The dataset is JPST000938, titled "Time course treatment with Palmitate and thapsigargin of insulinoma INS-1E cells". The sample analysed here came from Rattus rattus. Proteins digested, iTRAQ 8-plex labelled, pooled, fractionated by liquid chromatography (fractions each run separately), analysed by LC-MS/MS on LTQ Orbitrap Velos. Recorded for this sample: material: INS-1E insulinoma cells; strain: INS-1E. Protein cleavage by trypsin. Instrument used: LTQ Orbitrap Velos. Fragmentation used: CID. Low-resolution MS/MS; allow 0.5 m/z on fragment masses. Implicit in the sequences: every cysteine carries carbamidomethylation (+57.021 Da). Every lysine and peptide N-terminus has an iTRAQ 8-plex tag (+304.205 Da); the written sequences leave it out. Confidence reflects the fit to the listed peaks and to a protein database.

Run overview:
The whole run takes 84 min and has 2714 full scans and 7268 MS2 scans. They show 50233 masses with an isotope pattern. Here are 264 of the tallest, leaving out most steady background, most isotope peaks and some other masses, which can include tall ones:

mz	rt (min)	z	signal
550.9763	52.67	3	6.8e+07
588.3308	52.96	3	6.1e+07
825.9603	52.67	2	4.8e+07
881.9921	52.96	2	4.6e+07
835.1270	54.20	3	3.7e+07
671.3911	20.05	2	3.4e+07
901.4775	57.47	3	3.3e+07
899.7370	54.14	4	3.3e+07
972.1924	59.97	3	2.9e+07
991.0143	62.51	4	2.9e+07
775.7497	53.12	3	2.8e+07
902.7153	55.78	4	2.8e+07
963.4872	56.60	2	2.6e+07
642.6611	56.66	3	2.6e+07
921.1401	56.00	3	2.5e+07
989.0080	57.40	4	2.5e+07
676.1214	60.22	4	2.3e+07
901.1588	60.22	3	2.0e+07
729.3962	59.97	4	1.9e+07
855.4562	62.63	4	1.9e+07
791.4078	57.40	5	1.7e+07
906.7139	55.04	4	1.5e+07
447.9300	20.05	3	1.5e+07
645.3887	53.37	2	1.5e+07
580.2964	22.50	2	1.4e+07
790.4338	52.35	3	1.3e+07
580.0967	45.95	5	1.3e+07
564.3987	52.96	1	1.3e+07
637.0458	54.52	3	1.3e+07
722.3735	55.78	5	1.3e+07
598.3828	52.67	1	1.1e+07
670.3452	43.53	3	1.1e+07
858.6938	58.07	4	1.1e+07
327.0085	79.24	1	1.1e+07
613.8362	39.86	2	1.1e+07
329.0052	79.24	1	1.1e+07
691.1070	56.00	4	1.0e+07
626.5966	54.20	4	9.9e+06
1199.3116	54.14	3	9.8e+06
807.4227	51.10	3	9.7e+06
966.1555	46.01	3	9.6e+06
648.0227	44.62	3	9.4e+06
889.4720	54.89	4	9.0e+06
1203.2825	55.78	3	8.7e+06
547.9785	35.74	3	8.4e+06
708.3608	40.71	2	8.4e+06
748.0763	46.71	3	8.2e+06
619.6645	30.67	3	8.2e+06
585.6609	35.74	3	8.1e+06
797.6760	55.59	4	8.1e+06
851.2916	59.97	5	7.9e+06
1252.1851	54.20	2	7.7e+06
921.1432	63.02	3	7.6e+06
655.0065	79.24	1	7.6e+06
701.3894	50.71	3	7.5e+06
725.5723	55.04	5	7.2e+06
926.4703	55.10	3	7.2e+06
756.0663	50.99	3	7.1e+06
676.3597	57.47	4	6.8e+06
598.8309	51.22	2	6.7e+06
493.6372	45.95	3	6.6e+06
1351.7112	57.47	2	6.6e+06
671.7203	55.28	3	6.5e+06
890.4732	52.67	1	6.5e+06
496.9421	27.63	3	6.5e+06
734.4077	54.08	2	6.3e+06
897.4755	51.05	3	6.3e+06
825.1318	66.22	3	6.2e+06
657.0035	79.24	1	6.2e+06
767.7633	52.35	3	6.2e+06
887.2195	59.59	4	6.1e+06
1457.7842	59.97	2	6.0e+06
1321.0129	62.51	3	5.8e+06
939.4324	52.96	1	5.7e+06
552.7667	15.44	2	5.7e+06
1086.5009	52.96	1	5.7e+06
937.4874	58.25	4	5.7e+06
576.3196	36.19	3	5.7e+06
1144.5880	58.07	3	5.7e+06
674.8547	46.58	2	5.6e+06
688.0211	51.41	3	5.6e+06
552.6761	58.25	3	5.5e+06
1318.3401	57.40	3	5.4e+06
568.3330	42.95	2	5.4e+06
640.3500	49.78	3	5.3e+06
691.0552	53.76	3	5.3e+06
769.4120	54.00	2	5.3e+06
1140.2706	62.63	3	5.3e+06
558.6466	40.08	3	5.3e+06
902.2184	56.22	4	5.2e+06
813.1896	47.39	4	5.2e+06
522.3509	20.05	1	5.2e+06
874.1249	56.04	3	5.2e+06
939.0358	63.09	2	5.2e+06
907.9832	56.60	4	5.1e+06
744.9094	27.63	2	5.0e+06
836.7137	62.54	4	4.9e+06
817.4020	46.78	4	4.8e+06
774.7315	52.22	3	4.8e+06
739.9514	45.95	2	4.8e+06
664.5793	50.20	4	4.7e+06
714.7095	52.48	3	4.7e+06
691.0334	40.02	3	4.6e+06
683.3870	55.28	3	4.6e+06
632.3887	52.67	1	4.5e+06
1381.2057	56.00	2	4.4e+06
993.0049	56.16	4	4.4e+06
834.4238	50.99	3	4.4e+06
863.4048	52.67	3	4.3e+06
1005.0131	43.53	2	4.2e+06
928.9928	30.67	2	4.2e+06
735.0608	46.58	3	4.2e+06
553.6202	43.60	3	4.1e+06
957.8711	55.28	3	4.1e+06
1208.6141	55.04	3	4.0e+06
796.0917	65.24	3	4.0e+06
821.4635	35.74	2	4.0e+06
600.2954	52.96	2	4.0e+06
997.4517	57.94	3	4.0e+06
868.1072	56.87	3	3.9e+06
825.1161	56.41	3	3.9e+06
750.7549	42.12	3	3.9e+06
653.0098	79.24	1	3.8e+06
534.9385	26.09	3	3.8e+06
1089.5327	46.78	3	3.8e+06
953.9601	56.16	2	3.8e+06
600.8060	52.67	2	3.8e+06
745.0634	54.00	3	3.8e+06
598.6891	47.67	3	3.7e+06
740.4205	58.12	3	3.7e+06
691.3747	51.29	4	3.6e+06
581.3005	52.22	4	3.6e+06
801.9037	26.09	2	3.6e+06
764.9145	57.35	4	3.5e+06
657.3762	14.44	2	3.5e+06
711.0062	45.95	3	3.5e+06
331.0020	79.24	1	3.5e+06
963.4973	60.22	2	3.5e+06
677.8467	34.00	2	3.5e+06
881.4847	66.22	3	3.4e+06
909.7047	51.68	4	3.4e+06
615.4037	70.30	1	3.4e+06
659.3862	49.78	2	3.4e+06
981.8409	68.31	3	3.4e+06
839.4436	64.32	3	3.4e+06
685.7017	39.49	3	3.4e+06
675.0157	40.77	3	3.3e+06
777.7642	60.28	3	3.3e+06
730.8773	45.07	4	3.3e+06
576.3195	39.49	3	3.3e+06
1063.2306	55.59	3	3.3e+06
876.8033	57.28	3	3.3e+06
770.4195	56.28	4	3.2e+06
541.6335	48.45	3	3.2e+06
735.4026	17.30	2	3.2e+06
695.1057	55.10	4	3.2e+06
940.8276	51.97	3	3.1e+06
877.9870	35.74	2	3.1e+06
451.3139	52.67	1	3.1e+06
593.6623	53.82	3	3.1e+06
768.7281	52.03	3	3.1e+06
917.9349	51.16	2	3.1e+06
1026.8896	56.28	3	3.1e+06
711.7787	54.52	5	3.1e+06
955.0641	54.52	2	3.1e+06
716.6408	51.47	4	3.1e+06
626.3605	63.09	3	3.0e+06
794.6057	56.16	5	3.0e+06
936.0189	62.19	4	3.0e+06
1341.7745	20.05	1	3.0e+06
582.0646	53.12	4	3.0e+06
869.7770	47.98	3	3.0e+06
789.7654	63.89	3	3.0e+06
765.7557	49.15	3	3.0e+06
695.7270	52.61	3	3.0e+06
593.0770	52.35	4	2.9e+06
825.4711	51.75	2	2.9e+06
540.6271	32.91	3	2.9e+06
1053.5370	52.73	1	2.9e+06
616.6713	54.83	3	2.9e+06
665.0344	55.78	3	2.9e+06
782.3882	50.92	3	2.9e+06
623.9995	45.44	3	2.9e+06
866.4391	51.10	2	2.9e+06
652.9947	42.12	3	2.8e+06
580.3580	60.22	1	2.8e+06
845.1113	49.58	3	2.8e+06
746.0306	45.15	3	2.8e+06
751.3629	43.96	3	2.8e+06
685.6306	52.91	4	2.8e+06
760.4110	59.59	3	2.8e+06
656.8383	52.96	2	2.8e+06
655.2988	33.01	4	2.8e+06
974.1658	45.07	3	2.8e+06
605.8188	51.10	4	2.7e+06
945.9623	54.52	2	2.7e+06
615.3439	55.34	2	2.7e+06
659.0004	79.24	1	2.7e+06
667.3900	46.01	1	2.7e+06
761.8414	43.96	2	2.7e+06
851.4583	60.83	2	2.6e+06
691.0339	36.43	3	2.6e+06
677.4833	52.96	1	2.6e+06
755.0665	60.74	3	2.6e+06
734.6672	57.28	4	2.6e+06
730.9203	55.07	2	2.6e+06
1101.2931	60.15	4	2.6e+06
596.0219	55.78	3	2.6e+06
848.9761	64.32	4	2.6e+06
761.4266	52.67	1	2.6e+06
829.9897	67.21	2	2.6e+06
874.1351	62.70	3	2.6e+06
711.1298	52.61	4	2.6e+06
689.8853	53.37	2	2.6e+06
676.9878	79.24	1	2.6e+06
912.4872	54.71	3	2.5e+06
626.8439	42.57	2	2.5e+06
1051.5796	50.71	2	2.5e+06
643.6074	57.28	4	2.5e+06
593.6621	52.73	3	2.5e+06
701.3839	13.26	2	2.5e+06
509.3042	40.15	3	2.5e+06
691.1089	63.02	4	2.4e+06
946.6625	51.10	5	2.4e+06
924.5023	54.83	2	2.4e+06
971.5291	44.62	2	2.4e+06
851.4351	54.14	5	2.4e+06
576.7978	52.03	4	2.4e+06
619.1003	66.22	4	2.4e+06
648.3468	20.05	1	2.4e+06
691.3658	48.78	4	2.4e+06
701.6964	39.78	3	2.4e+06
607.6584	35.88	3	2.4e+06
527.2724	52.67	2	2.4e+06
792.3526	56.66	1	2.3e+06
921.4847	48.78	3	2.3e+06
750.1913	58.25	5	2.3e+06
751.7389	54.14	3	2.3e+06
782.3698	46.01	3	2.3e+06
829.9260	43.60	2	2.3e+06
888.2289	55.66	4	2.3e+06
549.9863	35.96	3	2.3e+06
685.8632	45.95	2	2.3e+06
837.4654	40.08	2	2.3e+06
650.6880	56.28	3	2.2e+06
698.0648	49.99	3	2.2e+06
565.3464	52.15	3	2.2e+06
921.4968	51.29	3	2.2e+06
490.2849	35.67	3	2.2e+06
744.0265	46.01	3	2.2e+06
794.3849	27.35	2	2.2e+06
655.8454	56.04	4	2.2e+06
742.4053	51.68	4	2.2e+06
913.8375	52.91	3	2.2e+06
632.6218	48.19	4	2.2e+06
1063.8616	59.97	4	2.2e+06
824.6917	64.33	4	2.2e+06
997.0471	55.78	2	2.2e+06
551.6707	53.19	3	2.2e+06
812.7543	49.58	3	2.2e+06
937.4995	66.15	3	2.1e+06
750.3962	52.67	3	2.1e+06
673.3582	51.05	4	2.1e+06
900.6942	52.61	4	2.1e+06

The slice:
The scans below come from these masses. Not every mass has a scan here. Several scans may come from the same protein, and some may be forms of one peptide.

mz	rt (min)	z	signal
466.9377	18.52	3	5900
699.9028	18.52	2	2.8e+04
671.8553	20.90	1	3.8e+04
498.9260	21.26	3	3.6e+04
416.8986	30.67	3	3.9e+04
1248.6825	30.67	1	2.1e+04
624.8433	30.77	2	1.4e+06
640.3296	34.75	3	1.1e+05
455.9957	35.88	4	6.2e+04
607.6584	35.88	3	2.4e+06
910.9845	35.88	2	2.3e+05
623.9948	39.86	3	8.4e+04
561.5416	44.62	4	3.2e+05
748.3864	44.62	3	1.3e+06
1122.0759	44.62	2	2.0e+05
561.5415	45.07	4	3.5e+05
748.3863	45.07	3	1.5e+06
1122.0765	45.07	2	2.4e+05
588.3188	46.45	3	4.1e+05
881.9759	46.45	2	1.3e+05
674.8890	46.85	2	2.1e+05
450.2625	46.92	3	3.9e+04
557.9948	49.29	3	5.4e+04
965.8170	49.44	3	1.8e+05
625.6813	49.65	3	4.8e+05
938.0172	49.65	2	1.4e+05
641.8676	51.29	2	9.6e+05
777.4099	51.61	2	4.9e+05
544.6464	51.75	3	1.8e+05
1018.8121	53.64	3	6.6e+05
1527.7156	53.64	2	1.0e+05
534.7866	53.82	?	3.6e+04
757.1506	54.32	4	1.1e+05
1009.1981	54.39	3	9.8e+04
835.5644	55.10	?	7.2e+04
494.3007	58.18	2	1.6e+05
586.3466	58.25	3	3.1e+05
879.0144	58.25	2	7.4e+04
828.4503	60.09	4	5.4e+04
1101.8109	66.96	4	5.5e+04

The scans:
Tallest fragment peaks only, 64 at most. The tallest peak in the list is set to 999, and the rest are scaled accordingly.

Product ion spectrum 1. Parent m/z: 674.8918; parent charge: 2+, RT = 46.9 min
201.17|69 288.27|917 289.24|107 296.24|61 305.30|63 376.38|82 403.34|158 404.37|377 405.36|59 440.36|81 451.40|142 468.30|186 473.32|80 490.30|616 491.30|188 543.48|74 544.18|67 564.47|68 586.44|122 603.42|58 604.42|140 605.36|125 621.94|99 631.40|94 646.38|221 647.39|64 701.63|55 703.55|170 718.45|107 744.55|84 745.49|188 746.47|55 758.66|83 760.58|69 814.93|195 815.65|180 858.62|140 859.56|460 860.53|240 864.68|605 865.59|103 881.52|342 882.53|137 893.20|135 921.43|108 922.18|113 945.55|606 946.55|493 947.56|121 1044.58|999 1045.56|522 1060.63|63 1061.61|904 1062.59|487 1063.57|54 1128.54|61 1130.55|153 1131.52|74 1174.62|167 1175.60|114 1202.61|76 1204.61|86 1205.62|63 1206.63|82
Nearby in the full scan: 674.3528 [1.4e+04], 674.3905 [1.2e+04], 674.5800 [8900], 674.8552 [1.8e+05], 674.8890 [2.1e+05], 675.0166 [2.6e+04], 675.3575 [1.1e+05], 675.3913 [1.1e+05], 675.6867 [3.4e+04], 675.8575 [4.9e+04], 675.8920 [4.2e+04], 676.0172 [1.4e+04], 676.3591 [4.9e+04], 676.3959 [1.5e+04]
Ranked matches:
1) VSLVGADDLR, probability 99%
Source protein: Scribble planar cell polarity protein (Scrib, A0ABK0LKA1, Rattus norvegicus)
Assignments:
- 288.27: y(2)
- 376.38: a(1)
- 403.34: y(3)
- 404.37: b(1)
- 405.36: b(1) 13C
- 586.44: b(3)-H2O
- 604.42: b(3)
- 646.38: y(6)
- 647.39: y(6) 13C
- 703.55: b(4)
- 745.49: y(7)
- 746.47: y(7) 13C
- 760.58: b(5)
- 858.62: y(8)
- 945.55: y(9)
- 1061.61: b(8)
- 1062.59: b(8) 13C
- 1174.62: b(9)
- 1175.60: b(9) 13C

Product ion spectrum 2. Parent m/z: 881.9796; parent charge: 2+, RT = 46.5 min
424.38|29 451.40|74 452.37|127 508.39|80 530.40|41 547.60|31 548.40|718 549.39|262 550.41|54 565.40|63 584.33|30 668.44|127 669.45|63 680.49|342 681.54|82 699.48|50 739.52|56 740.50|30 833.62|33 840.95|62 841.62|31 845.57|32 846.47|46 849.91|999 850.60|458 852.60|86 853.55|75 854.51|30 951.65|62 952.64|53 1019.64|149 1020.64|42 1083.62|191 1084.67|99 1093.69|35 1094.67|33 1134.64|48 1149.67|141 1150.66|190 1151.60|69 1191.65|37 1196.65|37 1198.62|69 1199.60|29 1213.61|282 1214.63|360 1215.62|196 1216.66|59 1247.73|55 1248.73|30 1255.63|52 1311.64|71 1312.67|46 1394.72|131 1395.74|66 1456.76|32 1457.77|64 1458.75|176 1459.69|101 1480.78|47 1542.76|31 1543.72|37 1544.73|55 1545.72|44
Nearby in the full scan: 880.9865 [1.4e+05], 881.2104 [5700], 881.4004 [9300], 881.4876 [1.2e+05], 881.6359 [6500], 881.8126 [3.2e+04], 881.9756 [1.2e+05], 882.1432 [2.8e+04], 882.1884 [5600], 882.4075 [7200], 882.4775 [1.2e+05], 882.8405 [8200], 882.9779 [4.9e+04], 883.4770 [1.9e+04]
Ranked matches:
1) FIDGEM(ox)LEGK, probability 90%
Source protein: Histone-lysine N-methyltransferase SETD7 (Setd7, A0A8I6A0F7, Rattus norvegicus)
Assignments:
- 424.38: a(1)
- 451.40: y(1)
- 452.37: b(1)
- 508.39: y(2)
- 565.40: b(2)
- 680.49: b(3)
- 681.54: b(3) 13C
- 1083.62: y(7)
- 1084.67: y(7) 13C
- 1198.62: y(8)
- 1199.60: y(8) 13C
- 1255.63: b(8)
- 1311.64: y(9)
- 1312.67: b(9)

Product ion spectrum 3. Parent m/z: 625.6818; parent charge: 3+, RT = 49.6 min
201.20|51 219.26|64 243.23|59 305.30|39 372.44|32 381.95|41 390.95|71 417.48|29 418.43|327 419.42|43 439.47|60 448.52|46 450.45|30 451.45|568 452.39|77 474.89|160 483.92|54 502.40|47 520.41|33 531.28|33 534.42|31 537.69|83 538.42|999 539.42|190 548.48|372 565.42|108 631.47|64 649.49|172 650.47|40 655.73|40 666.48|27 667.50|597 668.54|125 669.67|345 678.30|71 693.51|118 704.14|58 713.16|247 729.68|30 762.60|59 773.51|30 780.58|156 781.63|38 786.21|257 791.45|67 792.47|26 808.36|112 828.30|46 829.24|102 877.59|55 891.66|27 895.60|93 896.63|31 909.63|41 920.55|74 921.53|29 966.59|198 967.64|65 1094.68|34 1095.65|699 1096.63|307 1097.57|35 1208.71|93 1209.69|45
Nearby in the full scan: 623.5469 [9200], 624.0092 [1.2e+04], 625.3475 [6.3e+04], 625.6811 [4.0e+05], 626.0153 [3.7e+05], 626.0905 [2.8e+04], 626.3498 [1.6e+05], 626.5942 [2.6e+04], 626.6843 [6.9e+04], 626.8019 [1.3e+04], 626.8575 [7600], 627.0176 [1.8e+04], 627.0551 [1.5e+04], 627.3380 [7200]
Ranked matches:
1) IFQDSAELESK, probability 99%
Source protein: Ribonucleoside-diphosphate reductase subunit M2 (Rrm2, Q4KLN6, Rattus norvegicus)
Assignments:
- 390.95: y(4)++
- 418.43: b(1)
- 419.42: b(1) 13C
- 439.47: b(5)-H2O++
- 448.52: b(5)++
- 451.45: y(1)
- 452.39: y(1) 13C
- 474.89: b(6)-H2O++
- 483.92: b(6)++
- 520.41: y(2)-H2O
- 534.42: y(7)++
- 538.42: y(2)
- 539.42: y(2) 13C
- 548.48: b(7)++
- 565.42: b(2)
- 649.49: y(3)-H2O
- 667.50: y(3)
- 668.54: y(3) 13C
- 669.67: b(9)++
- 693.51: b(3)
- 713.16: b(10)++
- 729.68: y(10)++
- 762.60: y(4)-H2O
- 780.58: y(4)
- 781.63: y(4) 13C
- 877.59: b(5)-H2O
- 895.60: b(5)
- 896.63: b(5) 13C
- 909.63: y(5)
- 966.59: b(6)
- 967.64: b(6) 13C
- 1095.65: b(7)
- 1096.63: b(7) 13C
- 1208.71: b(8)
- 1209.69: b(8) 13C

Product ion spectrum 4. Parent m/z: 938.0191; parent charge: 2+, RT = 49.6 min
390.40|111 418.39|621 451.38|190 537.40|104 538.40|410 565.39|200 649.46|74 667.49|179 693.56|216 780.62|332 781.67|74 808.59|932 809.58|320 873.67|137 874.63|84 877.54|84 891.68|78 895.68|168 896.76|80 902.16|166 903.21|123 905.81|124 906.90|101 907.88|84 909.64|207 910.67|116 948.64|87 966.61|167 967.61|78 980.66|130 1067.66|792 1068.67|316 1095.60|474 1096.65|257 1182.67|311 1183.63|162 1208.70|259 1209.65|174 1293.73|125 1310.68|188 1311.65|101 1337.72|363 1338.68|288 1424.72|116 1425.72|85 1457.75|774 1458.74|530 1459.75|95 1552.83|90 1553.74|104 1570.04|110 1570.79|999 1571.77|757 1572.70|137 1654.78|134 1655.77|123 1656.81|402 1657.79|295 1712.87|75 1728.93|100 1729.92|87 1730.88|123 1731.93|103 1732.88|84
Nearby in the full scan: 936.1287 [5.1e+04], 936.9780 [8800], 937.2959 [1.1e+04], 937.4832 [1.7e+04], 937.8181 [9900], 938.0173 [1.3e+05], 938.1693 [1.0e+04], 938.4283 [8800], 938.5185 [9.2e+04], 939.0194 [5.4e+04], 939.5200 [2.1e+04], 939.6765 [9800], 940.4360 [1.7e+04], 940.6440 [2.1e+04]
Same neutral mass as scan 3, at another charge and at about the same time. Shared peaks include that scan's b(6), b(7), b(8), y(1), y(2), y(3), y(4) and y(5).
Ranked matches:
1) IFQDSAELESK, probability 99%
Source protein: Ribonucleoside-diphosphate reductase subunit M2 (Rrm2, Q4KLN6, Rattus norvegicus)
Assignments:
- 390.40: a(1)
- 418.39: b(1)
- 451.38: y(1)
- 537.40: a(2)
- 538.40: y(2)
- 565.39: b(2)
- 649.46: y(3)-H2O
- 667.49: y(3)
- 693.56: b(3)
- 780.62: y(4)
- 781.67: y(4) 13C
- 808.59: b(4)
- 809.58: b(4) 13C
- 877.54: b(5)-H2O
- 891.68: y(5)-H2O
- 895.68: b(5)
- 896.76: b(5) 13C
- 909.64: y(5)
- 910.67: y(5) 13C
- 948.64: b(6)-H2O
- 966.61: b(6)
- 967.61: b(6) 13C
- 980.66: y(6)
- 1067.66: y(7)
- 1068.67: y(7) 13C
- 1095.60: b(7)
- 1096.65: b(7) 13C
- 1182.67: y(8)
- 1183.63: y(8) 13C
- 1208.70: b(8)
- 1209.65: b(8) 13C
- 1293.73: y(9)-NH3
- 1310.68: y(9)
- 1311.65: y(9) 13C
- 1337.72: b(9)
- 1338.68: b(9) 13C
- 1424.72: b(10)
- 1425.72: b(10) 13C
- 1457.75: y(10)
- 1458.74: y(10) 13C

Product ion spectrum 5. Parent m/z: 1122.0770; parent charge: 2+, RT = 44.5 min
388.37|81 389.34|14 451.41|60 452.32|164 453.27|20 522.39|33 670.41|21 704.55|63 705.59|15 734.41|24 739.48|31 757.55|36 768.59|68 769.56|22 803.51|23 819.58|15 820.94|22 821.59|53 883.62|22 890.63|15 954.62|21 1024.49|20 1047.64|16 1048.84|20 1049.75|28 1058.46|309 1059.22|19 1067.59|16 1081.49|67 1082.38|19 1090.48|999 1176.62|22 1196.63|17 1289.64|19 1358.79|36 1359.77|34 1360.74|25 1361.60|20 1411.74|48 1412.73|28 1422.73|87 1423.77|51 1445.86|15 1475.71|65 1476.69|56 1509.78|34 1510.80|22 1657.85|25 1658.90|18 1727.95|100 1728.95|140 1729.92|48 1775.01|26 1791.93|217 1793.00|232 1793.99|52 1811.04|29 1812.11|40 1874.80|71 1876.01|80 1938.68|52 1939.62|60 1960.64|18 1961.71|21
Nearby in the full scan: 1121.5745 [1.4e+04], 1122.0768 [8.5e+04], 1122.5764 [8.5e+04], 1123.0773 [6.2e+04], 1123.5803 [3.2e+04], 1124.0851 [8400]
Ranked matches:
1) M(ox)PNASPEELADM(ox)VAK, probability 99%
Source protein: Vitamin D-binding protein (Gc, P04276, Rattus norvegicus)
Assignments:
- 451.41: y(1)
- 452.32: b(1)
- 453.27: b(1) 13C
- 522.39: y(2)
- 734.41: b(4)
- 768.59: y(4)
- 769.56: y(4) 13C
- 803.51: b(5)-H2O
- 821.59: b(5)
- 883.62: y(5)
- 954.62: y(6)
- 1047.64: b(7)
- 1049.75: y(7)-H2O
- 1176.62: b(8)
- 1289.64: b(9)
- 1422.73: y(10)
- 1423.77: y(10) 13C
- 1475.71: b(11)
- 1476.69: b(11) 13C
- 1509.78: y(11)
- 1510.80: y(11) 13C
- 1791.93: y(14)

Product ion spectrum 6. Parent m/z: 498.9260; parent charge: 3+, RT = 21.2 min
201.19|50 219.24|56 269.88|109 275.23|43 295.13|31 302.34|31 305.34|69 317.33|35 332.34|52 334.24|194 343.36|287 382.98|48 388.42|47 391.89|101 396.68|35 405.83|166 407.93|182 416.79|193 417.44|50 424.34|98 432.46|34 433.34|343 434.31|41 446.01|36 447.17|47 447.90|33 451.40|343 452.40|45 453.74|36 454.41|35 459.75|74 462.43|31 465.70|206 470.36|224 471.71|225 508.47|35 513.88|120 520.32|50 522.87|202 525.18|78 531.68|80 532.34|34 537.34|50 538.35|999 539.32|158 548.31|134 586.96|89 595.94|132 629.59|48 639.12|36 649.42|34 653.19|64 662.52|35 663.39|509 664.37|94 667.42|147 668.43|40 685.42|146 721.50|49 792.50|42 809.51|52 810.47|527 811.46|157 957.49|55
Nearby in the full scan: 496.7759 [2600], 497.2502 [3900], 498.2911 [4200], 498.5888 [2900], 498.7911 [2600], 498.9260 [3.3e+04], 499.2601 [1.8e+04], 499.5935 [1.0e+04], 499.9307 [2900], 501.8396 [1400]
Ranked matches:
1) QDDFM(ox)SK, probability 99%
Source protein: Testis expressed 2 (Tex2, G3V9L1, Rattus norvegicus)
Assignments:
- 269.88: y(2)++
- 343.36: y(3)++
- 405.83: b(4)++
- 407.93: y(4)-H2O++
- 416.79: y(4)++
- 433.34: b(1)
- 451.40: y(1)
- 452.40: y(1) 13C
- 470.36: b(5)-H2O++
- 513.88: b(6)-H2O++
- 522.87: b(6)++ or y(6)-H2O++
- 531.68: y(6)++
- 538.35: y(2)
- 539.32: y(2) 13C
- 548.31: b(2)
- 663.39: b(3)
- 664.37: b(3) 13C
- 667.42: y(3)-H2O
- 685.42: y(3)
- 810.47: b(4)
- 811.46: b(4) 13C
- 957.49: b(5)

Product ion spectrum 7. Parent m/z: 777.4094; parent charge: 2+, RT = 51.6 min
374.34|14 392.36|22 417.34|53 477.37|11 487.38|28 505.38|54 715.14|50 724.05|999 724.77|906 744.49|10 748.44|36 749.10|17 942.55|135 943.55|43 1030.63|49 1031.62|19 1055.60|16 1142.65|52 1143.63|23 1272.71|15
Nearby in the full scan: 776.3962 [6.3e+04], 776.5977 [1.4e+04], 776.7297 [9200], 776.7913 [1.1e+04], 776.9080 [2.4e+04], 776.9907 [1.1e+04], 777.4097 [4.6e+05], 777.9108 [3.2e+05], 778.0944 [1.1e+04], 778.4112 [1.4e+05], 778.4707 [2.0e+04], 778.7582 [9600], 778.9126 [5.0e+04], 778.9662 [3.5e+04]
Ranked matches: unknown

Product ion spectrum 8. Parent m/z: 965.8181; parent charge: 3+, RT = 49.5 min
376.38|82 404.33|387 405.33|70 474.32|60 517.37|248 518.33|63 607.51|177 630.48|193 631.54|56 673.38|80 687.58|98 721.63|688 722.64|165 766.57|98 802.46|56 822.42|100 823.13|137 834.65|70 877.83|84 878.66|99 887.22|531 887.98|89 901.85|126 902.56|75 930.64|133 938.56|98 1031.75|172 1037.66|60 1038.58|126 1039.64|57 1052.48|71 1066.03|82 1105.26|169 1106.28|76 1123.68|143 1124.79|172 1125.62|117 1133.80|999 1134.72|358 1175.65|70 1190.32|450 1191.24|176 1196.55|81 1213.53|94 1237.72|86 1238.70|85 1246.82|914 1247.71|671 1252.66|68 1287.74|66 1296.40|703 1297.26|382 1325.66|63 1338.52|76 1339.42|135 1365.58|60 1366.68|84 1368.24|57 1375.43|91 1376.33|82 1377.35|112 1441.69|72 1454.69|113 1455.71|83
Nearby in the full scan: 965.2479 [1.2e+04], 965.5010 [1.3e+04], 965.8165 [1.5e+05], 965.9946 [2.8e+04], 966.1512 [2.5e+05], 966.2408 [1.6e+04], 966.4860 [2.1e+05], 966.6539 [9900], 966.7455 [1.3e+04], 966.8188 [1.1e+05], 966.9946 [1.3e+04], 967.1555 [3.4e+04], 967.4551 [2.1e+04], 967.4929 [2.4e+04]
Ranked matches:
1) VLLGFSSDESDVEASPREQAGGGGAR, probability 99%
Source protein: Inner nuclear membrane protein Man1 (Lemd3, A0A8I6GK62, Rattus norvegicus)
Assignments:
- 376.38: a(1)
- 404.33: b(1)
- 405.33: b(1) 13C
- 474.32: y(6)
- 517.37: b(2)
- 518.33: b(2) 13C
- 607.51: y(13)++
- 630.48: b(3)
- 631.54: b(3) 13C
- 673.38: y(8)
- 687.58: b(4)
- 721.63: y(15)++
- 802.46: y(9)
- 822.42: y(17)++
- 834.65: b(5)
- 877.83: b(14)++ or y(18)-H2O++
- 887.22: y(18)++
- 1031.75: y(21)++
- 1037.66: y(11)-H2O
- 1038.58: b(17)-H2O++ or y(11)-NH3
- 1105.26: y(22)++
- 1123.68: b(8)
- 1133.80: y(23)++
- 1190.32: y(24)++
- 1196.55: y(13)-NH3
- 1213.53: y(13)
- 1237.72: y(25)-H2O++
- 1246.82: y(25)++
- 1252.66: b(9)
- 1441.69: y(15)
- 1454.69: b(11)
- 1455.71: b(11) 13C

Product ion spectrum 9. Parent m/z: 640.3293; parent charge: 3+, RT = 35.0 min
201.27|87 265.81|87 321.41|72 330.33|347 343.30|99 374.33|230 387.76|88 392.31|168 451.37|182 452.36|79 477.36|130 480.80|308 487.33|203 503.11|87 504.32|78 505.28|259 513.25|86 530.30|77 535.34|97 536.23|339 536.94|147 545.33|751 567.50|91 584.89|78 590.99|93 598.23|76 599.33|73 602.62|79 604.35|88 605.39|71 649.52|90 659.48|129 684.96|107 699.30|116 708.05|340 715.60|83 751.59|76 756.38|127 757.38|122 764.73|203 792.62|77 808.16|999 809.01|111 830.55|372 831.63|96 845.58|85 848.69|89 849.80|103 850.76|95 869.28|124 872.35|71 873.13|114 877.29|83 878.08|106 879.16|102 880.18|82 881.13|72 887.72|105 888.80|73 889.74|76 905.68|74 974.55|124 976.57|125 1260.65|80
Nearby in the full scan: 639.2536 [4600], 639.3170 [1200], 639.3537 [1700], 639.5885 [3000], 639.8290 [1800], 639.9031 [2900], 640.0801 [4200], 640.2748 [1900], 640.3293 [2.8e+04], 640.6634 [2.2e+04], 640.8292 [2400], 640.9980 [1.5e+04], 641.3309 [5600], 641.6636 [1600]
Ranked matches:
1) SIPLDEGEDEAQRR, probability 99%
Source protein: a variant or close relative of Cytoplasmic dynein 1 heavy chain 1 (Dync1h1, P38650, Rattus norvegicus)
Assignments:
- 265.81: y(4)++
- 330.33: y(5)++
- 387.76: y(6)++
- 392.31: b(1)
- 477.36: a(2)
- 480.80: y(8)++
- 487.33: b(2)-H2O
- 505.28: b(2)
- 513.25: y(4)-NH3
- 530.30: y(4)
- 536.23: y(9)-H2O++
- 545.33: y(9)++
- 659.48: y(5) or y(11)++
- 708.05: y(12)++
- 715.60: b(4)
- 756.38: y(6)-H2O
- 764.73: y(13)++
- 830.55: b(5)
- 831.63: b(5) 13C
- 873.13: b(13)++
- 1260.65: b(9)

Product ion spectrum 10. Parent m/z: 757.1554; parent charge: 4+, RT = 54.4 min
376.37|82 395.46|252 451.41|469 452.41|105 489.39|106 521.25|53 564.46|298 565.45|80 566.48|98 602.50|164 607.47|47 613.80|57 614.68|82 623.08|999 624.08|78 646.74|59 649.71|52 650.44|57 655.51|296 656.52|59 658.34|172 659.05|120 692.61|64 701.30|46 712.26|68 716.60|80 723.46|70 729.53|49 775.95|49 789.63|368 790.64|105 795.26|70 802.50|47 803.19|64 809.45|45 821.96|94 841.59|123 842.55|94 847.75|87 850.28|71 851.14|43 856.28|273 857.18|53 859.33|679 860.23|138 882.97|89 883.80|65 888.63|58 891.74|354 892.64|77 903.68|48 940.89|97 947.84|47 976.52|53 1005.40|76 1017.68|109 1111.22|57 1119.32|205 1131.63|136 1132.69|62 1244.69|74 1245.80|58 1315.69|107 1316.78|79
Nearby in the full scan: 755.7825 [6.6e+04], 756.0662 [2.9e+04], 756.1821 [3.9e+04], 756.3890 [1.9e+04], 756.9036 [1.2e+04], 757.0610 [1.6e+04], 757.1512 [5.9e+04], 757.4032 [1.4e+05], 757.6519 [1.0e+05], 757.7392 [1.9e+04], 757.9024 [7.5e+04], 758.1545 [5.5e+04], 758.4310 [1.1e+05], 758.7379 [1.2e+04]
Ranked matches:
1) ALINGDENLACQIYENNPQLK, probability 90%
Source protein: Ankyrin repeat and IBR domain-containing protein 1 (Ankib1, D4A731, Rattus norvegicus)
Assignments:
- 376.37: b(1)
- 395.46: y(4)++
- 451.41: y(1)
- 452.41: y(1) 13C
- 489.39: b(2)
- 564.46: y(2)
- 565.45: y(2) 13C
- 566.48: b(8)++
- 602.50: b(3)
- 623.08: b(9)++
- 655.51: y(8)++
- 658.34: b(10)++
- 692.61: y(3)
- 716.60: b(4)
- 729.53: b(11)-H2O++
- 775.95: y(10)++
- 789.63: y(4)
- 790.64: y(4) 13C
- 802.50: b(12)++
- 856.28: y(11)++
- 859.33: b(13)++
- 888.63: b(6)
- 891.74: y(12)++
- 903.68: y(5)
- 940.89: b(14)++
- 1017.68: y(6)
- 1119.32: b(17)++
- 1131.63: b(8)
- 1132.69: b(8) 13C
- 1244.69: b(9)
- 1245.80: b(9) 13C
- 1315.69: b(10)

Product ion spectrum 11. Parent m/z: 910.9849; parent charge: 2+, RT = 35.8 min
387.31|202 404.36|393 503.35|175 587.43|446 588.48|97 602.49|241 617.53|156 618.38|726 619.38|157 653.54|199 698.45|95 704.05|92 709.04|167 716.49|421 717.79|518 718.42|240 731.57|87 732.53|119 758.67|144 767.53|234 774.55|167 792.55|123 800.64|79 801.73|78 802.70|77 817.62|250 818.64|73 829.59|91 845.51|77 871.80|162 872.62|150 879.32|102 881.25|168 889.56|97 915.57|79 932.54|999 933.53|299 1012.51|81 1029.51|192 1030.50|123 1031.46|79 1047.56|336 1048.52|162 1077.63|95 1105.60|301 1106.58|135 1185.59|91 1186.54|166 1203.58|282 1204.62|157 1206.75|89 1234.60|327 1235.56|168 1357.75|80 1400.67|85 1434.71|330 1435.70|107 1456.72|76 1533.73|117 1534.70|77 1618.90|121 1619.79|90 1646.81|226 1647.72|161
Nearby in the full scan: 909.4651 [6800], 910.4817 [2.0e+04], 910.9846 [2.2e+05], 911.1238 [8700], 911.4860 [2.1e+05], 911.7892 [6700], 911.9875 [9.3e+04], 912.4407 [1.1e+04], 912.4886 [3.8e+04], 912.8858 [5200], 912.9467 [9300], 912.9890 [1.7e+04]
Ranked matches:
1) VVDRDSEEAEVIR, probability 99%
Source protein: Poly [ADP-ribose] polymerase 1 (Parp1, P27008, Rattus norvegicus)
Assignments:
- 387.31: y(3)
- 404.36: b(1)
- 503.35: b(2)
- 587.43: y(5)
- 588.48: y(5) 13C
- 602.49: y(10)++
- 618.38: b(3)
- 619.38: b(3) 13C
- 653.54: b(9)++
- 698.45: y(6)-H2O
- 716.49: y(6)
- 717.79: b(10)++
- 767.53: b(11)++
- 774.55: b(4)
- 845.51: y(7)
- 889.56: b(5)
- 915.57: y(8)-NH3
- 932.54: y(8)
- 933.53: y(8) 13C
- 1029.51: y(9)-H2O
- 1047.56: y(9)
- 1048.52: y(9) 13C
- 1077.63: a(7)
- 1105.60: b(7)
- 1106.58: b(7) 13C
- 1185.59: y(10)-H2O
- 1203.58: y(10)
- 1204.62: y(10) 13C
- 1234.60: b(8)
- 1235.56: b(8) 13C
- 1400.67: y(12)-NH3
- 1434.71: b(10)
- 1435.70: b(10) 13C
- 1533.73: b(11)
- 1534.70: b(11) 13C
- 1618.90: a(12)
- 1646.81: b(12)
- 1647.72: b(12) 13C

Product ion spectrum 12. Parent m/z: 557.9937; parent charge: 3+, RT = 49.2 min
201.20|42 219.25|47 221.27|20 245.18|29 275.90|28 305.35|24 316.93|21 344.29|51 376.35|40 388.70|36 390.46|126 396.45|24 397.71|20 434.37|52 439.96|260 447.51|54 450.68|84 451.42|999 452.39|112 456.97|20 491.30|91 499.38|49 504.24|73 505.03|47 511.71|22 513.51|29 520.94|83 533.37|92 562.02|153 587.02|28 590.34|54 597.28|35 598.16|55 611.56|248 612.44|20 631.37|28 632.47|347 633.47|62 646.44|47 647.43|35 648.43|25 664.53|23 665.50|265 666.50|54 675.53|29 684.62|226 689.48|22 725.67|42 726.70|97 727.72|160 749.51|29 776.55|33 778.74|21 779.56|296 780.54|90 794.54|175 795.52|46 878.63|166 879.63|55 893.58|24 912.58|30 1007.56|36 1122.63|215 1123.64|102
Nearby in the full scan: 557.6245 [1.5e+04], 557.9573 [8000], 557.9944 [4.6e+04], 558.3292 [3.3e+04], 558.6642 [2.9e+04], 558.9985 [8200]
Ranked matches:
1) EVVFVEDVK, probability 99%
Source protein: E3 ubiquitin-protein ligase UBR5 (Ubr5, Q62671, Rattus norvegicus)
Assignments:
- 390.46: b(4)++
- 397.71: y(4)++
- 439.96: b(5)++
- 447.51: y(5)++
- 451.42: y(1)
- 452.39: y(1) 13C
- 520.94: y(6)++
- 533.37: b(2)
- 562.02: b(7)++
- 611.56: b(8)++
- 632.47: b(3)
- 633.47: b(3) 13C
- 665.50: y(3)
- 666.50: y(3) 13C
- 776.55: y(4)-H2O
- 779.56: b(4)
- 780.54: b(4) 13C
- 794.54: y(4)
- 795.52: y(4) 13C
- 878.63: b(5)
- 879.63: b(5) 13C
- 893.58: y(5)
- 1007.56: b(6)
- 1122.63: b(7)
- 1123.64: b(7) 13C

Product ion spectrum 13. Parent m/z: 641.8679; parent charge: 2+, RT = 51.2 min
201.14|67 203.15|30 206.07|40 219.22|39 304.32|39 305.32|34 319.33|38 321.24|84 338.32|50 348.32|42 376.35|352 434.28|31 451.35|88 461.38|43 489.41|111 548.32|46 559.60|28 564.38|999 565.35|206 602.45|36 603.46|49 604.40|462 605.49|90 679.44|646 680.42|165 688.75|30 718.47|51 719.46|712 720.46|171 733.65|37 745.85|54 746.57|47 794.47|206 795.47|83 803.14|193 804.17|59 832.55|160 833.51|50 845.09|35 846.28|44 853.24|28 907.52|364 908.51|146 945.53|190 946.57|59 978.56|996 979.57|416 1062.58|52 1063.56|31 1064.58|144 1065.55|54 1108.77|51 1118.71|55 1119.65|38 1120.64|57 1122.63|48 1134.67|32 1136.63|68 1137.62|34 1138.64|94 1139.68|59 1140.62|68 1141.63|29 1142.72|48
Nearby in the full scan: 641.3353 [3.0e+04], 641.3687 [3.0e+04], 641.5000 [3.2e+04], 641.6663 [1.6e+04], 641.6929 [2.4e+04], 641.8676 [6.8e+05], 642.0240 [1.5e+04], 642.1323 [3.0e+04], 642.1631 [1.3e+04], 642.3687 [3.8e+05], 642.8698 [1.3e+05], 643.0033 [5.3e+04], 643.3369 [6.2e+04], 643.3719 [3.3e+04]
Ranked matches:
1) ALDDIIYR, probability 99%
Source protein: Hyccin PI4KA lipid kinase complex subunit 1 (Hycc1, A0ABK0M1U5, Rattus norvegicus)
Assignments:
- 321.24: y(2)-NH3
- 338.32: y(2)
- 348.32: a(1)
- 376.35: b(1)
- 434.28: y(3)-NH3
- 451.35: y(3)
- 461.38: a(2)
- 489.41: b(2)
- 564.38: y(4)
- 565.35: y(4) 13C
- 604.40: b(3)
- 605.49: b(3) 13C
- 679.44: y(5)
- 680.42: y(5) 13C
- 719.46: b(4)
- 720.46: b(4) 13C
- 794.47: y(6)
- 795.47: y(6) 13C
- 832.55: b(5)
- 833.51: b(5) 13C
- 907.52: y(7)
- 908.51: y(7) 13C
- 945.53: b(6)
- 946.57: b(6) 13C
- 1108.77: b(7)

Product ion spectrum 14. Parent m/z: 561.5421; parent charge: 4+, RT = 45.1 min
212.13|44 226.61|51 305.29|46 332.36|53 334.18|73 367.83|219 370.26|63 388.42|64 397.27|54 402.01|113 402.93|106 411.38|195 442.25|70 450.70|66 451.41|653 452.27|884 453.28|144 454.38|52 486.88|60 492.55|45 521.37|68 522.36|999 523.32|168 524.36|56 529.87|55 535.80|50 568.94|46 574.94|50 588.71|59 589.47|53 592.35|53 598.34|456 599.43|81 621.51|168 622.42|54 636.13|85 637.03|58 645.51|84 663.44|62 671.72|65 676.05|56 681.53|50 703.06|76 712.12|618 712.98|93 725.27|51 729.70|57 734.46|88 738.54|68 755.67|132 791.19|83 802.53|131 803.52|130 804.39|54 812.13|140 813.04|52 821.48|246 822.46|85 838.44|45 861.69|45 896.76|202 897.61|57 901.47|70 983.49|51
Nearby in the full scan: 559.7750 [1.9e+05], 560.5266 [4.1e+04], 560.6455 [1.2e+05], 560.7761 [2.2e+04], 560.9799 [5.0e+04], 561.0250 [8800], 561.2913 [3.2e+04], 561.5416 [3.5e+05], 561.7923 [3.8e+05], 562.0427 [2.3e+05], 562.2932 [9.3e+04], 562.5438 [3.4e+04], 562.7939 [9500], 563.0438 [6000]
The same neutral mass as scan 5, in a different charge state. Recurring here: that scan's b(1), b(4), b(5), y(1) and y(2).
Ranked matches:
1) M(ox)PNASPEELADM(ox)VAK, probability 99%
Source protein: Vitamin D-binding protein (Gc, P04276, Rattus norvegicus)
Assignments:
- 367.83: b(4)++
- 411.38: b(5)++
- 451.41: y(1)
- 452.27: b(1)
- 453.28: b(1) 13C
- 521.37: a(2)
- 522.36: y(2)
- 523.32: y(2) 13C
- 621.51: y(3)
- 622.42: y(3) 13C
- 645.51: b(9)++
- 712.12: y(10)++
- 734.46: b(4)
- 738.54: b(11)++
- 755.67: y(11)++
- 791.19: y(12)++
- 812.13: b(12)++
- 821.48: b(5)
- 822.46: b(5) 13C
- 896.76: y(14)++
- 901.47: b(6)-NH3

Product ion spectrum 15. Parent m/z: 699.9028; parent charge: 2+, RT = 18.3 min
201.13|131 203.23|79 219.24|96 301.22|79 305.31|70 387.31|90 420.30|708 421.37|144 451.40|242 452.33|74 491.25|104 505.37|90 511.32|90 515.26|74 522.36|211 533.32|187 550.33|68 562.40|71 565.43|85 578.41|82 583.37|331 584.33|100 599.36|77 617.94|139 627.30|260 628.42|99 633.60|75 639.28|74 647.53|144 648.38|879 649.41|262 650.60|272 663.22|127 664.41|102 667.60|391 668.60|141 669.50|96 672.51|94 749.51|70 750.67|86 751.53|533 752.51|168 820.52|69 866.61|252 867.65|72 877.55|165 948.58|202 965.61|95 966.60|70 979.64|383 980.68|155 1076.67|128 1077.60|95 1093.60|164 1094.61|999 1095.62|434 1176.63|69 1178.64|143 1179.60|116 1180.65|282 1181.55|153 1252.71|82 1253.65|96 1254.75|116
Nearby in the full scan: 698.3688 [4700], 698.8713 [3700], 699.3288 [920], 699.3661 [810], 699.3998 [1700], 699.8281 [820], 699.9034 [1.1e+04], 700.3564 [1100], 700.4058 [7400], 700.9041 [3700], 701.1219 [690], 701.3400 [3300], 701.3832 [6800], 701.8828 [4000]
Ranked matches:
1) DIDTQAK, probability 99%
Source protein: Myb-like, SWIRM and MPN domain-containing protein 1 (Mysm1, D4A7T9, Rattus norvegicus)
Assignments:
- 420.30: b(1)
- 421.37: b(1) 13C
- 451.40: y(1)
- 452.33: y(1) 13C
- 505.37: a(2) or y(2)-NH3
- 515.26: b(2)-H2O
- 522.36: y(2)
- 533.32: b(2)
- 648.38: b(3)
- 649.41: b(3) 13C
- 650.60: y(3)
- 749.51: b(4)
- 751.53: y(4)
- 752.51: y(4) 13C
- 866.61: y(5)
- 867.65: y(5) 13C
- 877.55: b(5)
- 948.58: b(6)
- 979.64: y(6)
- 980.68: y(6) 13C

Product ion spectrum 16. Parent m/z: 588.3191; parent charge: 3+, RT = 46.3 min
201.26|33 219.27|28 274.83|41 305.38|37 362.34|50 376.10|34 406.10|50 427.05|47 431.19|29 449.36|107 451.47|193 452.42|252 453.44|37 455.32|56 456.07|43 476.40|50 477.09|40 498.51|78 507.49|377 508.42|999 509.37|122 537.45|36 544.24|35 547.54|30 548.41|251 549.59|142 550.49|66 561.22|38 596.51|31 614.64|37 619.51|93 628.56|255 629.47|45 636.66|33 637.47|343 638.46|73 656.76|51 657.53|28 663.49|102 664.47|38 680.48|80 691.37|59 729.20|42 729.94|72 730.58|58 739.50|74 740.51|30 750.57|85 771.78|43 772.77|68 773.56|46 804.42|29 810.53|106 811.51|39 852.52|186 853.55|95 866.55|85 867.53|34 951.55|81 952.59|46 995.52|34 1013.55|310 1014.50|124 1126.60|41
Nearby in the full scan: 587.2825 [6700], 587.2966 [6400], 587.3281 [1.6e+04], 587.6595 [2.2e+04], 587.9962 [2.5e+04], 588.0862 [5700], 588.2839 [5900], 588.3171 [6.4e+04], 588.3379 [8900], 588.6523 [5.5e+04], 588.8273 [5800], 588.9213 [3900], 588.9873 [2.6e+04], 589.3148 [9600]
Same neutral mass as scan 2, at another charge and at about the same time. The peaks in common include that scan's b(1), b(3), y(1) and y(2).
Ranked matches:
1) FIDGEM(ox)LEGK, probability 99%
Source protein: Histone-lysine N-methyltransferase SETD7 (Setd7, A0A8I6A0F7, Rattus norvegicus)
Assignments:
- 449.36: y(5)++
- 451.47: y(1)
- 452.42: b(1)
- 453.44: b(1) 13C
- 507.49: b(6)++
- 508.42: y(2)
- 509.37: y(2) 13C
- 537.45: a(2)
- 548.41: b(2)-NH3
- 619.51: b(8)-H2O++ or y(3)-H2O
- 628.56: b(8)++
- 637.47: y(3)
- 638.46: y(3) 13C
- 663.49: b(3)-NH3
- 664.47: b(3)-NH3 13C
- 680.48: b(3)
- 750.57: y(4)
- 866.55: b(5)
- 867.53: b(5) 13C
- 995.52: b(6)-H2O
- 1013.55: b(6)
- 1014.50: b(6) 13C
- 1126.60: b(7)

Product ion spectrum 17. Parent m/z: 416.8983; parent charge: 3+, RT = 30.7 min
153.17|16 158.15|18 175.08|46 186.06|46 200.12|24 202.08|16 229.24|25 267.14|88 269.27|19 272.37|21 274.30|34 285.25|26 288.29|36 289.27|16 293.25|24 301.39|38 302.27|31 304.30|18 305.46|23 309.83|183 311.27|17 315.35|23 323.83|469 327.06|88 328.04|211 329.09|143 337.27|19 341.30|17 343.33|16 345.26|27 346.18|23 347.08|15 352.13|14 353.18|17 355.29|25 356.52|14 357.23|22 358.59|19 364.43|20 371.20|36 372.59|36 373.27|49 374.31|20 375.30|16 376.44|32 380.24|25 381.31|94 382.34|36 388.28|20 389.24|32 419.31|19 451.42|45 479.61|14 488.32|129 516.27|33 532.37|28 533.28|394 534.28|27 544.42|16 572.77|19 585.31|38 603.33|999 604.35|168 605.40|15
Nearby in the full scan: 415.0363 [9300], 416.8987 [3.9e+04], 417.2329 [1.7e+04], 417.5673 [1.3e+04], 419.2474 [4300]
Ranked matches:
1) NNIDDVVR, probability 99%
Source protein: Phosphatidylinositol 3,4,5-trisphosphate 3-phosphatase and dual-specificity protein phosphatase PTEN (Pten, O54857, Rattus norvegicus)
Assignments:
- 175.08: y(1)
- 267.14: b(2)++
- 274.30: y(2)
- 323.83: b(3)++
- 355.29: y(3)-H2O
- 373.27: y(3)
- 381.31: b(4)++
- 488.32: y(4)
- 516.27: b(2)-NH3
- 533.28: b(2)
- 534.28: b(2) 13C
- 603.33: y(5)
- 604.35: y(5) 13C

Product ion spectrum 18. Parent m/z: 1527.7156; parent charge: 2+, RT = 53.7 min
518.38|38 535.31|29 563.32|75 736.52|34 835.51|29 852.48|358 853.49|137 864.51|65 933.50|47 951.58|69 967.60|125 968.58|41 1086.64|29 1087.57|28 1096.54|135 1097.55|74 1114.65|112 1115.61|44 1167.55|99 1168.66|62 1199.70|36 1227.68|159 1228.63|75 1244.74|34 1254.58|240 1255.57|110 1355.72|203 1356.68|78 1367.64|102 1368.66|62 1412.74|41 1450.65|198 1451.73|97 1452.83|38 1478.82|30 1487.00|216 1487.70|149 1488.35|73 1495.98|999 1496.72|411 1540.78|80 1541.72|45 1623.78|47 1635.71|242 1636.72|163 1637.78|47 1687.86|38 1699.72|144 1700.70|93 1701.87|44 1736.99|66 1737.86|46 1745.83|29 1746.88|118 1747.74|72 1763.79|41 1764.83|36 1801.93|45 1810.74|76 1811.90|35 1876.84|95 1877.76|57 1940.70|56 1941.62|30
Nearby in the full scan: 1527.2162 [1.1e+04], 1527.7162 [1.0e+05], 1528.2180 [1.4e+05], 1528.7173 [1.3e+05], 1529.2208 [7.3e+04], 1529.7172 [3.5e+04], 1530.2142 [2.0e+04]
Ranked matches:
1) VNW(diox)QSYLQGQM(ox)ISAEDCEFIQR, probability 90%
Source protein: V-type proton ATPase subunit H (Atp6v1h, A0A8I5ZWI2, Rattus norvegicus)
Assignments:
- 518.38: b(2)
- 563.32: y(4)
- 736.52: b(3)
- 835.51: y(6)-NH3
- 852.48: y(6)
- 853.49: y(6) 13C
- 864.51: b(4)
- 933.50: b(5)-H2O
- 951.58: b(5)
- 967.60: y(7)
- 968.58: y(7) 13C
- 1086.64: a(6)
- 1096.54: y(8) or b(6)-H2O
- 1114.65: b(6)
- 1115.61: b(6) 13C
- 1167.55: y(9)
- 1168.66: y(9) 13C
- 1199.70: a(7)
- 1227.68: b(7)
- 1228.63: b(7) 13C
- 1254.58: y(10)
- 1255.57: y(10) 13C
- 1355.72: b(8)
- 1356.68: b(8) 13C
- 1367.64: y(11)
- 1368.66: y(11) 13C
- 1412.74: b(9)
- 1496.72: y(12)-H2O
- 1540.78: b(10)
- 1541.72: b(10) 13C
- 1687.86: b(11)
- 1699.72: y(14)
- 1700.70: y(14) 13C
- 1810.74: y(15)-NH3
- 1811.90: y(15)-NH3 13C

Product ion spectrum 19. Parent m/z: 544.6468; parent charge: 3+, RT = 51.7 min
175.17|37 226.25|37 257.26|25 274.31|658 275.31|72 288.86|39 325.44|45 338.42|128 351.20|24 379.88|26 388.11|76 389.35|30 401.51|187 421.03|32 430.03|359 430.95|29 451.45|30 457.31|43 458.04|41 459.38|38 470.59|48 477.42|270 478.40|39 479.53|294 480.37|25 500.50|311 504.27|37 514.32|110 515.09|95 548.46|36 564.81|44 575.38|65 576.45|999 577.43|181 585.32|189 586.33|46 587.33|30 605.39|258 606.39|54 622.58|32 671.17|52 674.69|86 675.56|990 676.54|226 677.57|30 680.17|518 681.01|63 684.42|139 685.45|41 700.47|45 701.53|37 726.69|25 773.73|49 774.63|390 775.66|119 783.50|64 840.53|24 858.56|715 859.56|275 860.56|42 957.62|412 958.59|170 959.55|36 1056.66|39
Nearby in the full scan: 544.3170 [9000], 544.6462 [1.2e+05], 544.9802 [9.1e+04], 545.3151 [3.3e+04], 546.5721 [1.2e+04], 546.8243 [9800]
Ranked matches: none found

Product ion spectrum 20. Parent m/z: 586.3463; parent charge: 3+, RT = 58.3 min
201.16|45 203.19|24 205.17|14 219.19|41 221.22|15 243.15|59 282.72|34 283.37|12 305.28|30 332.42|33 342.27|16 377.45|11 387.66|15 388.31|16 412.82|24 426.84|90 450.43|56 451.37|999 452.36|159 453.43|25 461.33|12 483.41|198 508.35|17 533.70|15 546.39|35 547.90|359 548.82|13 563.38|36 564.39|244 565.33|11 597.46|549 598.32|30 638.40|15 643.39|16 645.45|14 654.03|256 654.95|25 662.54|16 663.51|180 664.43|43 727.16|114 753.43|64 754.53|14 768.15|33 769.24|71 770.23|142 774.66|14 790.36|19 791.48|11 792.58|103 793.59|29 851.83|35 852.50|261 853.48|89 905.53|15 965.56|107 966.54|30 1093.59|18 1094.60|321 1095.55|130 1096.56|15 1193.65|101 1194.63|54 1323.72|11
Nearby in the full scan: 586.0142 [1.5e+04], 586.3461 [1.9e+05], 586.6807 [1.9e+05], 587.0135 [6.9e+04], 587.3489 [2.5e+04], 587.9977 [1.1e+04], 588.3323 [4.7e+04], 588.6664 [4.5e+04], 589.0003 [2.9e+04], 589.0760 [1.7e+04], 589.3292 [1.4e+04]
Ranked matches:
1) FGEDVLEVIK, probability 99%
Source protein: Dedicator of cytokinesis 7 (Dock7, A0A8I6ACL2, Rattus norvegicus)
Assignments:
- 282.72: y(2)++
- 332.42: y(3)++
- 426.84: b(5)++
- 451.37: y(1)
- 483.41: b(6)++
- 546.39: y(2)-H2O
- 547.90: b(7)++
- 564.39: y(2)
- 565.33: y(2) 13C
- 597.46: b(8)++
- 638.40: b(3)
- 654.03: b(9)++
- 663.51: y(3)
- 664.43: y(3) 13C
- 753.43: b(4)
- 754.53: b(4) 13C
- 792.58: y(4)
- 793.59: y(4) 13C
- 852.50: b(5)
- 853.48: b(5) 13C
- 965.56: b(6)
- 966.54: b(6) 13C
- 1094.60: b(7)
- 1095.55: b(7) 13C
- 1193.65: b(8)
- 1194.63: b(8) 13C

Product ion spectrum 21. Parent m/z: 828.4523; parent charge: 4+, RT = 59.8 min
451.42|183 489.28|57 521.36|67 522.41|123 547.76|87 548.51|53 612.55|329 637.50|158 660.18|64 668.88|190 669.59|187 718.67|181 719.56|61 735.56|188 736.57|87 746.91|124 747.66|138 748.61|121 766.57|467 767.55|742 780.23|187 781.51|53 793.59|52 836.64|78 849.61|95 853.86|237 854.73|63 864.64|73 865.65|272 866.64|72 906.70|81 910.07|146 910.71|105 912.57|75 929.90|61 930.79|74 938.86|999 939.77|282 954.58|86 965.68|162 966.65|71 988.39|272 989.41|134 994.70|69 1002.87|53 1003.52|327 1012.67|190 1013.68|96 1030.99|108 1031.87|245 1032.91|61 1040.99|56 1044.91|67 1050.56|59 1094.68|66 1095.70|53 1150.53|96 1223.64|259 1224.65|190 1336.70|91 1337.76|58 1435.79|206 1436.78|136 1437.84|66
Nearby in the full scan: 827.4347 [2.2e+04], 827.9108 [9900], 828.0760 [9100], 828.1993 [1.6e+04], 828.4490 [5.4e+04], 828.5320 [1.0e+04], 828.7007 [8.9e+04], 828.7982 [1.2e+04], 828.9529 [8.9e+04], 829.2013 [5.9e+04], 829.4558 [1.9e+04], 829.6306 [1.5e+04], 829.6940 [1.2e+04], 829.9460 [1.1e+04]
Ranked matches:
1) SETITEEELVGLM(ox)NKFVEDAK, probability 99%
Source protein: Carbonyl reductase (NADPH) (Cbr1l1, A0A0G2JSV2, Rattus norvegicus)
Assignments:
- 451.42: y(1)
- 521.36: b(2)
- 522.41: y(2)
- 612.55: b(8)++
- 637.50: y(3)
- 718.67: b(10)++
- 735.56: b(4)
- 736.57: b(4) 13C
- 746.91: b(11)++
- 766.57: y(4)
- 780.23: y(8)++
- 836.64: b(5)
- 865.65: y(5)
- 866.64: y(5) 13C
- 910.07: y(10)++
- 938.86: y(11)++
- 965.68: b(6)
- 966.65: b(6) 13C
- 988.39: y(12)++
- 994.70: y(6)-H2O
- 1012.67: y(6)
- 1013.68: y(6) 13C
- 1044.91: y(13)++
- 1094.68: b(7)
- 1095.70: b(7) 13C
- 1150.53: b(15)++
- 1223.64: b(8) or b(16)++
- 1336.70: b(9)
- 1435.79: b(10)
- 1436.78: b(10) 13C

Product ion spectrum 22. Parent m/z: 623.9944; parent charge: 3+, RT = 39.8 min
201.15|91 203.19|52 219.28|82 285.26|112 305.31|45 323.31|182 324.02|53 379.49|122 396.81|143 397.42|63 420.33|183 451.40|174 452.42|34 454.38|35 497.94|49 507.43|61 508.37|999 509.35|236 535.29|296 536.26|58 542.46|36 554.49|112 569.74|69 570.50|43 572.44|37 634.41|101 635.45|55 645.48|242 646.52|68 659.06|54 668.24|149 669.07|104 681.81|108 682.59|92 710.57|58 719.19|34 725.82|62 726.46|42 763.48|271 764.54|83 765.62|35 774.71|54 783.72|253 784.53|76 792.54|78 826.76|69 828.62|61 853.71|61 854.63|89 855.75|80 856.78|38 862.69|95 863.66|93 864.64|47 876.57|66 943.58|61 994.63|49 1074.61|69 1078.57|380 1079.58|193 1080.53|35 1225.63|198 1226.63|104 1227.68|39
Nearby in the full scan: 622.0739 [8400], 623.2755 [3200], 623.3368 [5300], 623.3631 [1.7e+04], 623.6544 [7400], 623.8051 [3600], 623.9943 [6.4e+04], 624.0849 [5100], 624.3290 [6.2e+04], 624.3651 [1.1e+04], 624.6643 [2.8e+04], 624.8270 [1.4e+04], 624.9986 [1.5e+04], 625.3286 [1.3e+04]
Ranked matches:
1) DDVELSDFHGK, probability 99%
Source protein: Pyruvate dehydrogenase phosphatase regulatory subunit, mitochondrial (Pdpr, A0A8I5ZQQ3, Rattus norvegicus)
Assignments:
- 323.31: y(3)++
- 396.81: y(4)++
- 420.33: b(1)
- 451.40: y(1)
- 452.42: y(1) 13C
- 454.38: y(5)++
- 497.94: y(6)++
- 507.43: a(2)
- 508.37: y(2)
- 509.35: y(2) 13C
- 535.29: b(2)
- 536.26: b(2) 13C
- 554.49: y(7)++
- 634.41: b(3)
- 635.45: b(3) 13C
- 645.48: y(3)
- 646.52: y(3) 13C
- 668.24: y(9)++
- 681.81: b(9)++
- 710.57: b(10)++
- 763.48: b(4)
- 764.54: b(4) 13C
- 792.54: y(4)
- 876.57: b(5)
- 994.63: y(6)
- 1078.57: b(7)
- 1079.58: b(7) 13C
- 1225.63: b(8)
- 1226.63: b(8) 13C

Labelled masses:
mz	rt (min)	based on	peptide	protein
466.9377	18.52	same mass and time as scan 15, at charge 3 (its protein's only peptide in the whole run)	DIDTQAK	Mysm1 (rests on one peptide)
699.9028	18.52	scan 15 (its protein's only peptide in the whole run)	DIDTQAK	Mysm1 (rests on one peptide)
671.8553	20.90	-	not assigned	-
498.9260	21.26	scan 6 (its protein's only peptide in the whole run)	QDDFM(ox)SK	Tex2 (rests on one peptide)
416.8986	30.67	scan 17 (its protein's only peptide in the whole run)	NNIDDVVR	Pten (rests on one peptide)
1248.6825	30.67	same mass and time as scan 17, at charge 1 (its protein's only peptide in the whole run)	NNIDDVVR	Pten (rests on one peptide)
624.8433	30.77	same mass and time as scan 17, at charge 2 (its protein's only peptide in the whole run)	NNIDDVVR	Pten (rests on one peptide)
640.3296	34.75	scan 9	SIPLDEGEDEAQRR	a variant or close relative of Dync1h1
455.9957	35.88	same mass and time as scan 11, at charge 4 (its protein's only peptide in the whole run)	VVDRDSEEAEVIR	Parp1 (rests on one peptide)
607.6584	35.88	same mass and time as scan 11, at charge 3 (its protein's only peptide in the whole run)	VVDRDSEEAEVIR	Parp1 (rests on one peptide)
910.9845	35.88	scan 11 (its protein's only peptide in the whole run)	VVDRDSEEAEVIR	Parp1 (rests on one peptide)
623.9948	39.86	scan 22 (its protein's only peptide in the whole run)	DDVELSDFHGK	Pdpr (rests on one peptide)
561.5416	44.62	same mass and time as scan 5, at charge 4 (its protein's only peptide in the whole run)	M(ox)PNASPEELADM(ox)VAK	Gc (rests on one peptide)
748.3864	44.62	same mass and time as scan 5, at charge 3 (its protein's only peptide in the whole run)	M(ox)PNASPEELADM(ox)VAK	Gc (rests on one peptide)
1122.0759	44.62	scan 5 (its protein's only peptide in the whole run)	M(ox)PNASPEELADM(ox)VAK	Gc (rests on one peptide)
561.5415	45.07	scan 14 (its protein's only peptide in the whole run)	M(ox)PNASPEELADM(ox)VAK	Gc (rests on one peptide)
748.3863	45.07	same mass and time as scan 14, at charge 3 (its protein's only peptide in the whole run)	M(ox)PNASPEELADM(ox)VAK	Gc (rests on one peptide)
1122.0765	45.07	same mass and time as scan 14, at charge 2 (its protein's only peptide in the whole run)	M(ox)PNASPEELADM(ox)VAK	Gc (rests on one peptide)
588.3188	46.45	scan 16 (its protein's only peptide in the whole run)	FIDGEM(ox)LEGK	Setd7 (rests on one peptide)
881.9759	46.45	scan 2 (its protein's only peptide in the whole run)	FIDGEM(ox)LEGK	Setd7 (rests on one peptide)
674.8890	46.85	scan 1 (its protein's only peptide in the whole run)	VSLVGADDLR	Scrib (rests on one peptide)
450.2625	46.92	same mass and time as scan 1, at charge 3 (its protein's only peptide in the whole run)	VSLVGADDLR	Scrib (rests on one peptide)
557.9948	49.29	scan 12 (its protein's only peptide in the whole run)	EVVFVEDVK	Ubr5 (rests on one peptide)
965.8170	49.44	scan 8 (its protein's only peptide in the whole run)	VLLGFSSDESDVEASPREQAGGGGAR	Lemd3 (rests on one peptide)
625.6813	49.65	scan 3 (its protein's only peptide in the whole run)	IFQDSAELESK	Rrm2 (rests on one peptide)
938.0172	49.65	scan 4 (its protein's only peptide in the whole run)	IFQDSAELESK	Rrm2 (rests on one peptide)
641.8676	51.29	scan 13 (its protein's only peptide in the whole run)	ALDDIIYR	Hycc1 (rests on one peptide)
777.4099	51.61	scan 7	not assigned	-
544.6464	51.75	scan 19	not assigned	-
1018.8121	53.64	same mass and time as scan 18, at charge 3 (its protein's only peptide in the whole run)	VNW(diox)QSYLQGQM(ox)ISAEDCEFIQR	Atp6v1h (rests on one peptide)
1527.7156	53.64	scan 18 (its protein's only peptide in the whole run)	VNW(diox)QSYLQGQM(ox)ISAEDCEFIQR	Atp6v1h (rests on one peptide)
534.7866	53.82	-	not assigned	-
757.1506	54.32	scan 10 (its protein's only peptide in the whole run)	ALINGDENLACQIYENNPQLK	Ankib1 (rests on one peptide)
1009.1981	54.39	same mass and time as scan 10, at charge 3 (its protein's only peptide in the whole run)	ALINGDENLACQIYENNPQLK	Ankib1 (rests on one peptide)
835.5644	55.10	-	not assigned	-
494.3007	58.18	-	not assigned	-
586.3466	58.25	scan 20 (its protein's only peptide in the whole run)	FGEDVLEVIK	Dock7 (rests on one peptide)
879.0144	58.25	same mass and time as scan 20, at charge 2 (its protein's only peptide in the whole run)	FGEDVLEVIK	Dock7 (rests on one peptide)
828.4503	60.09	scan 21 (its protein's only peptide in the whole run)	SETITEEELVGLM(ox)NKFVEDAK	Cbr1l1 (rests on one peptide)
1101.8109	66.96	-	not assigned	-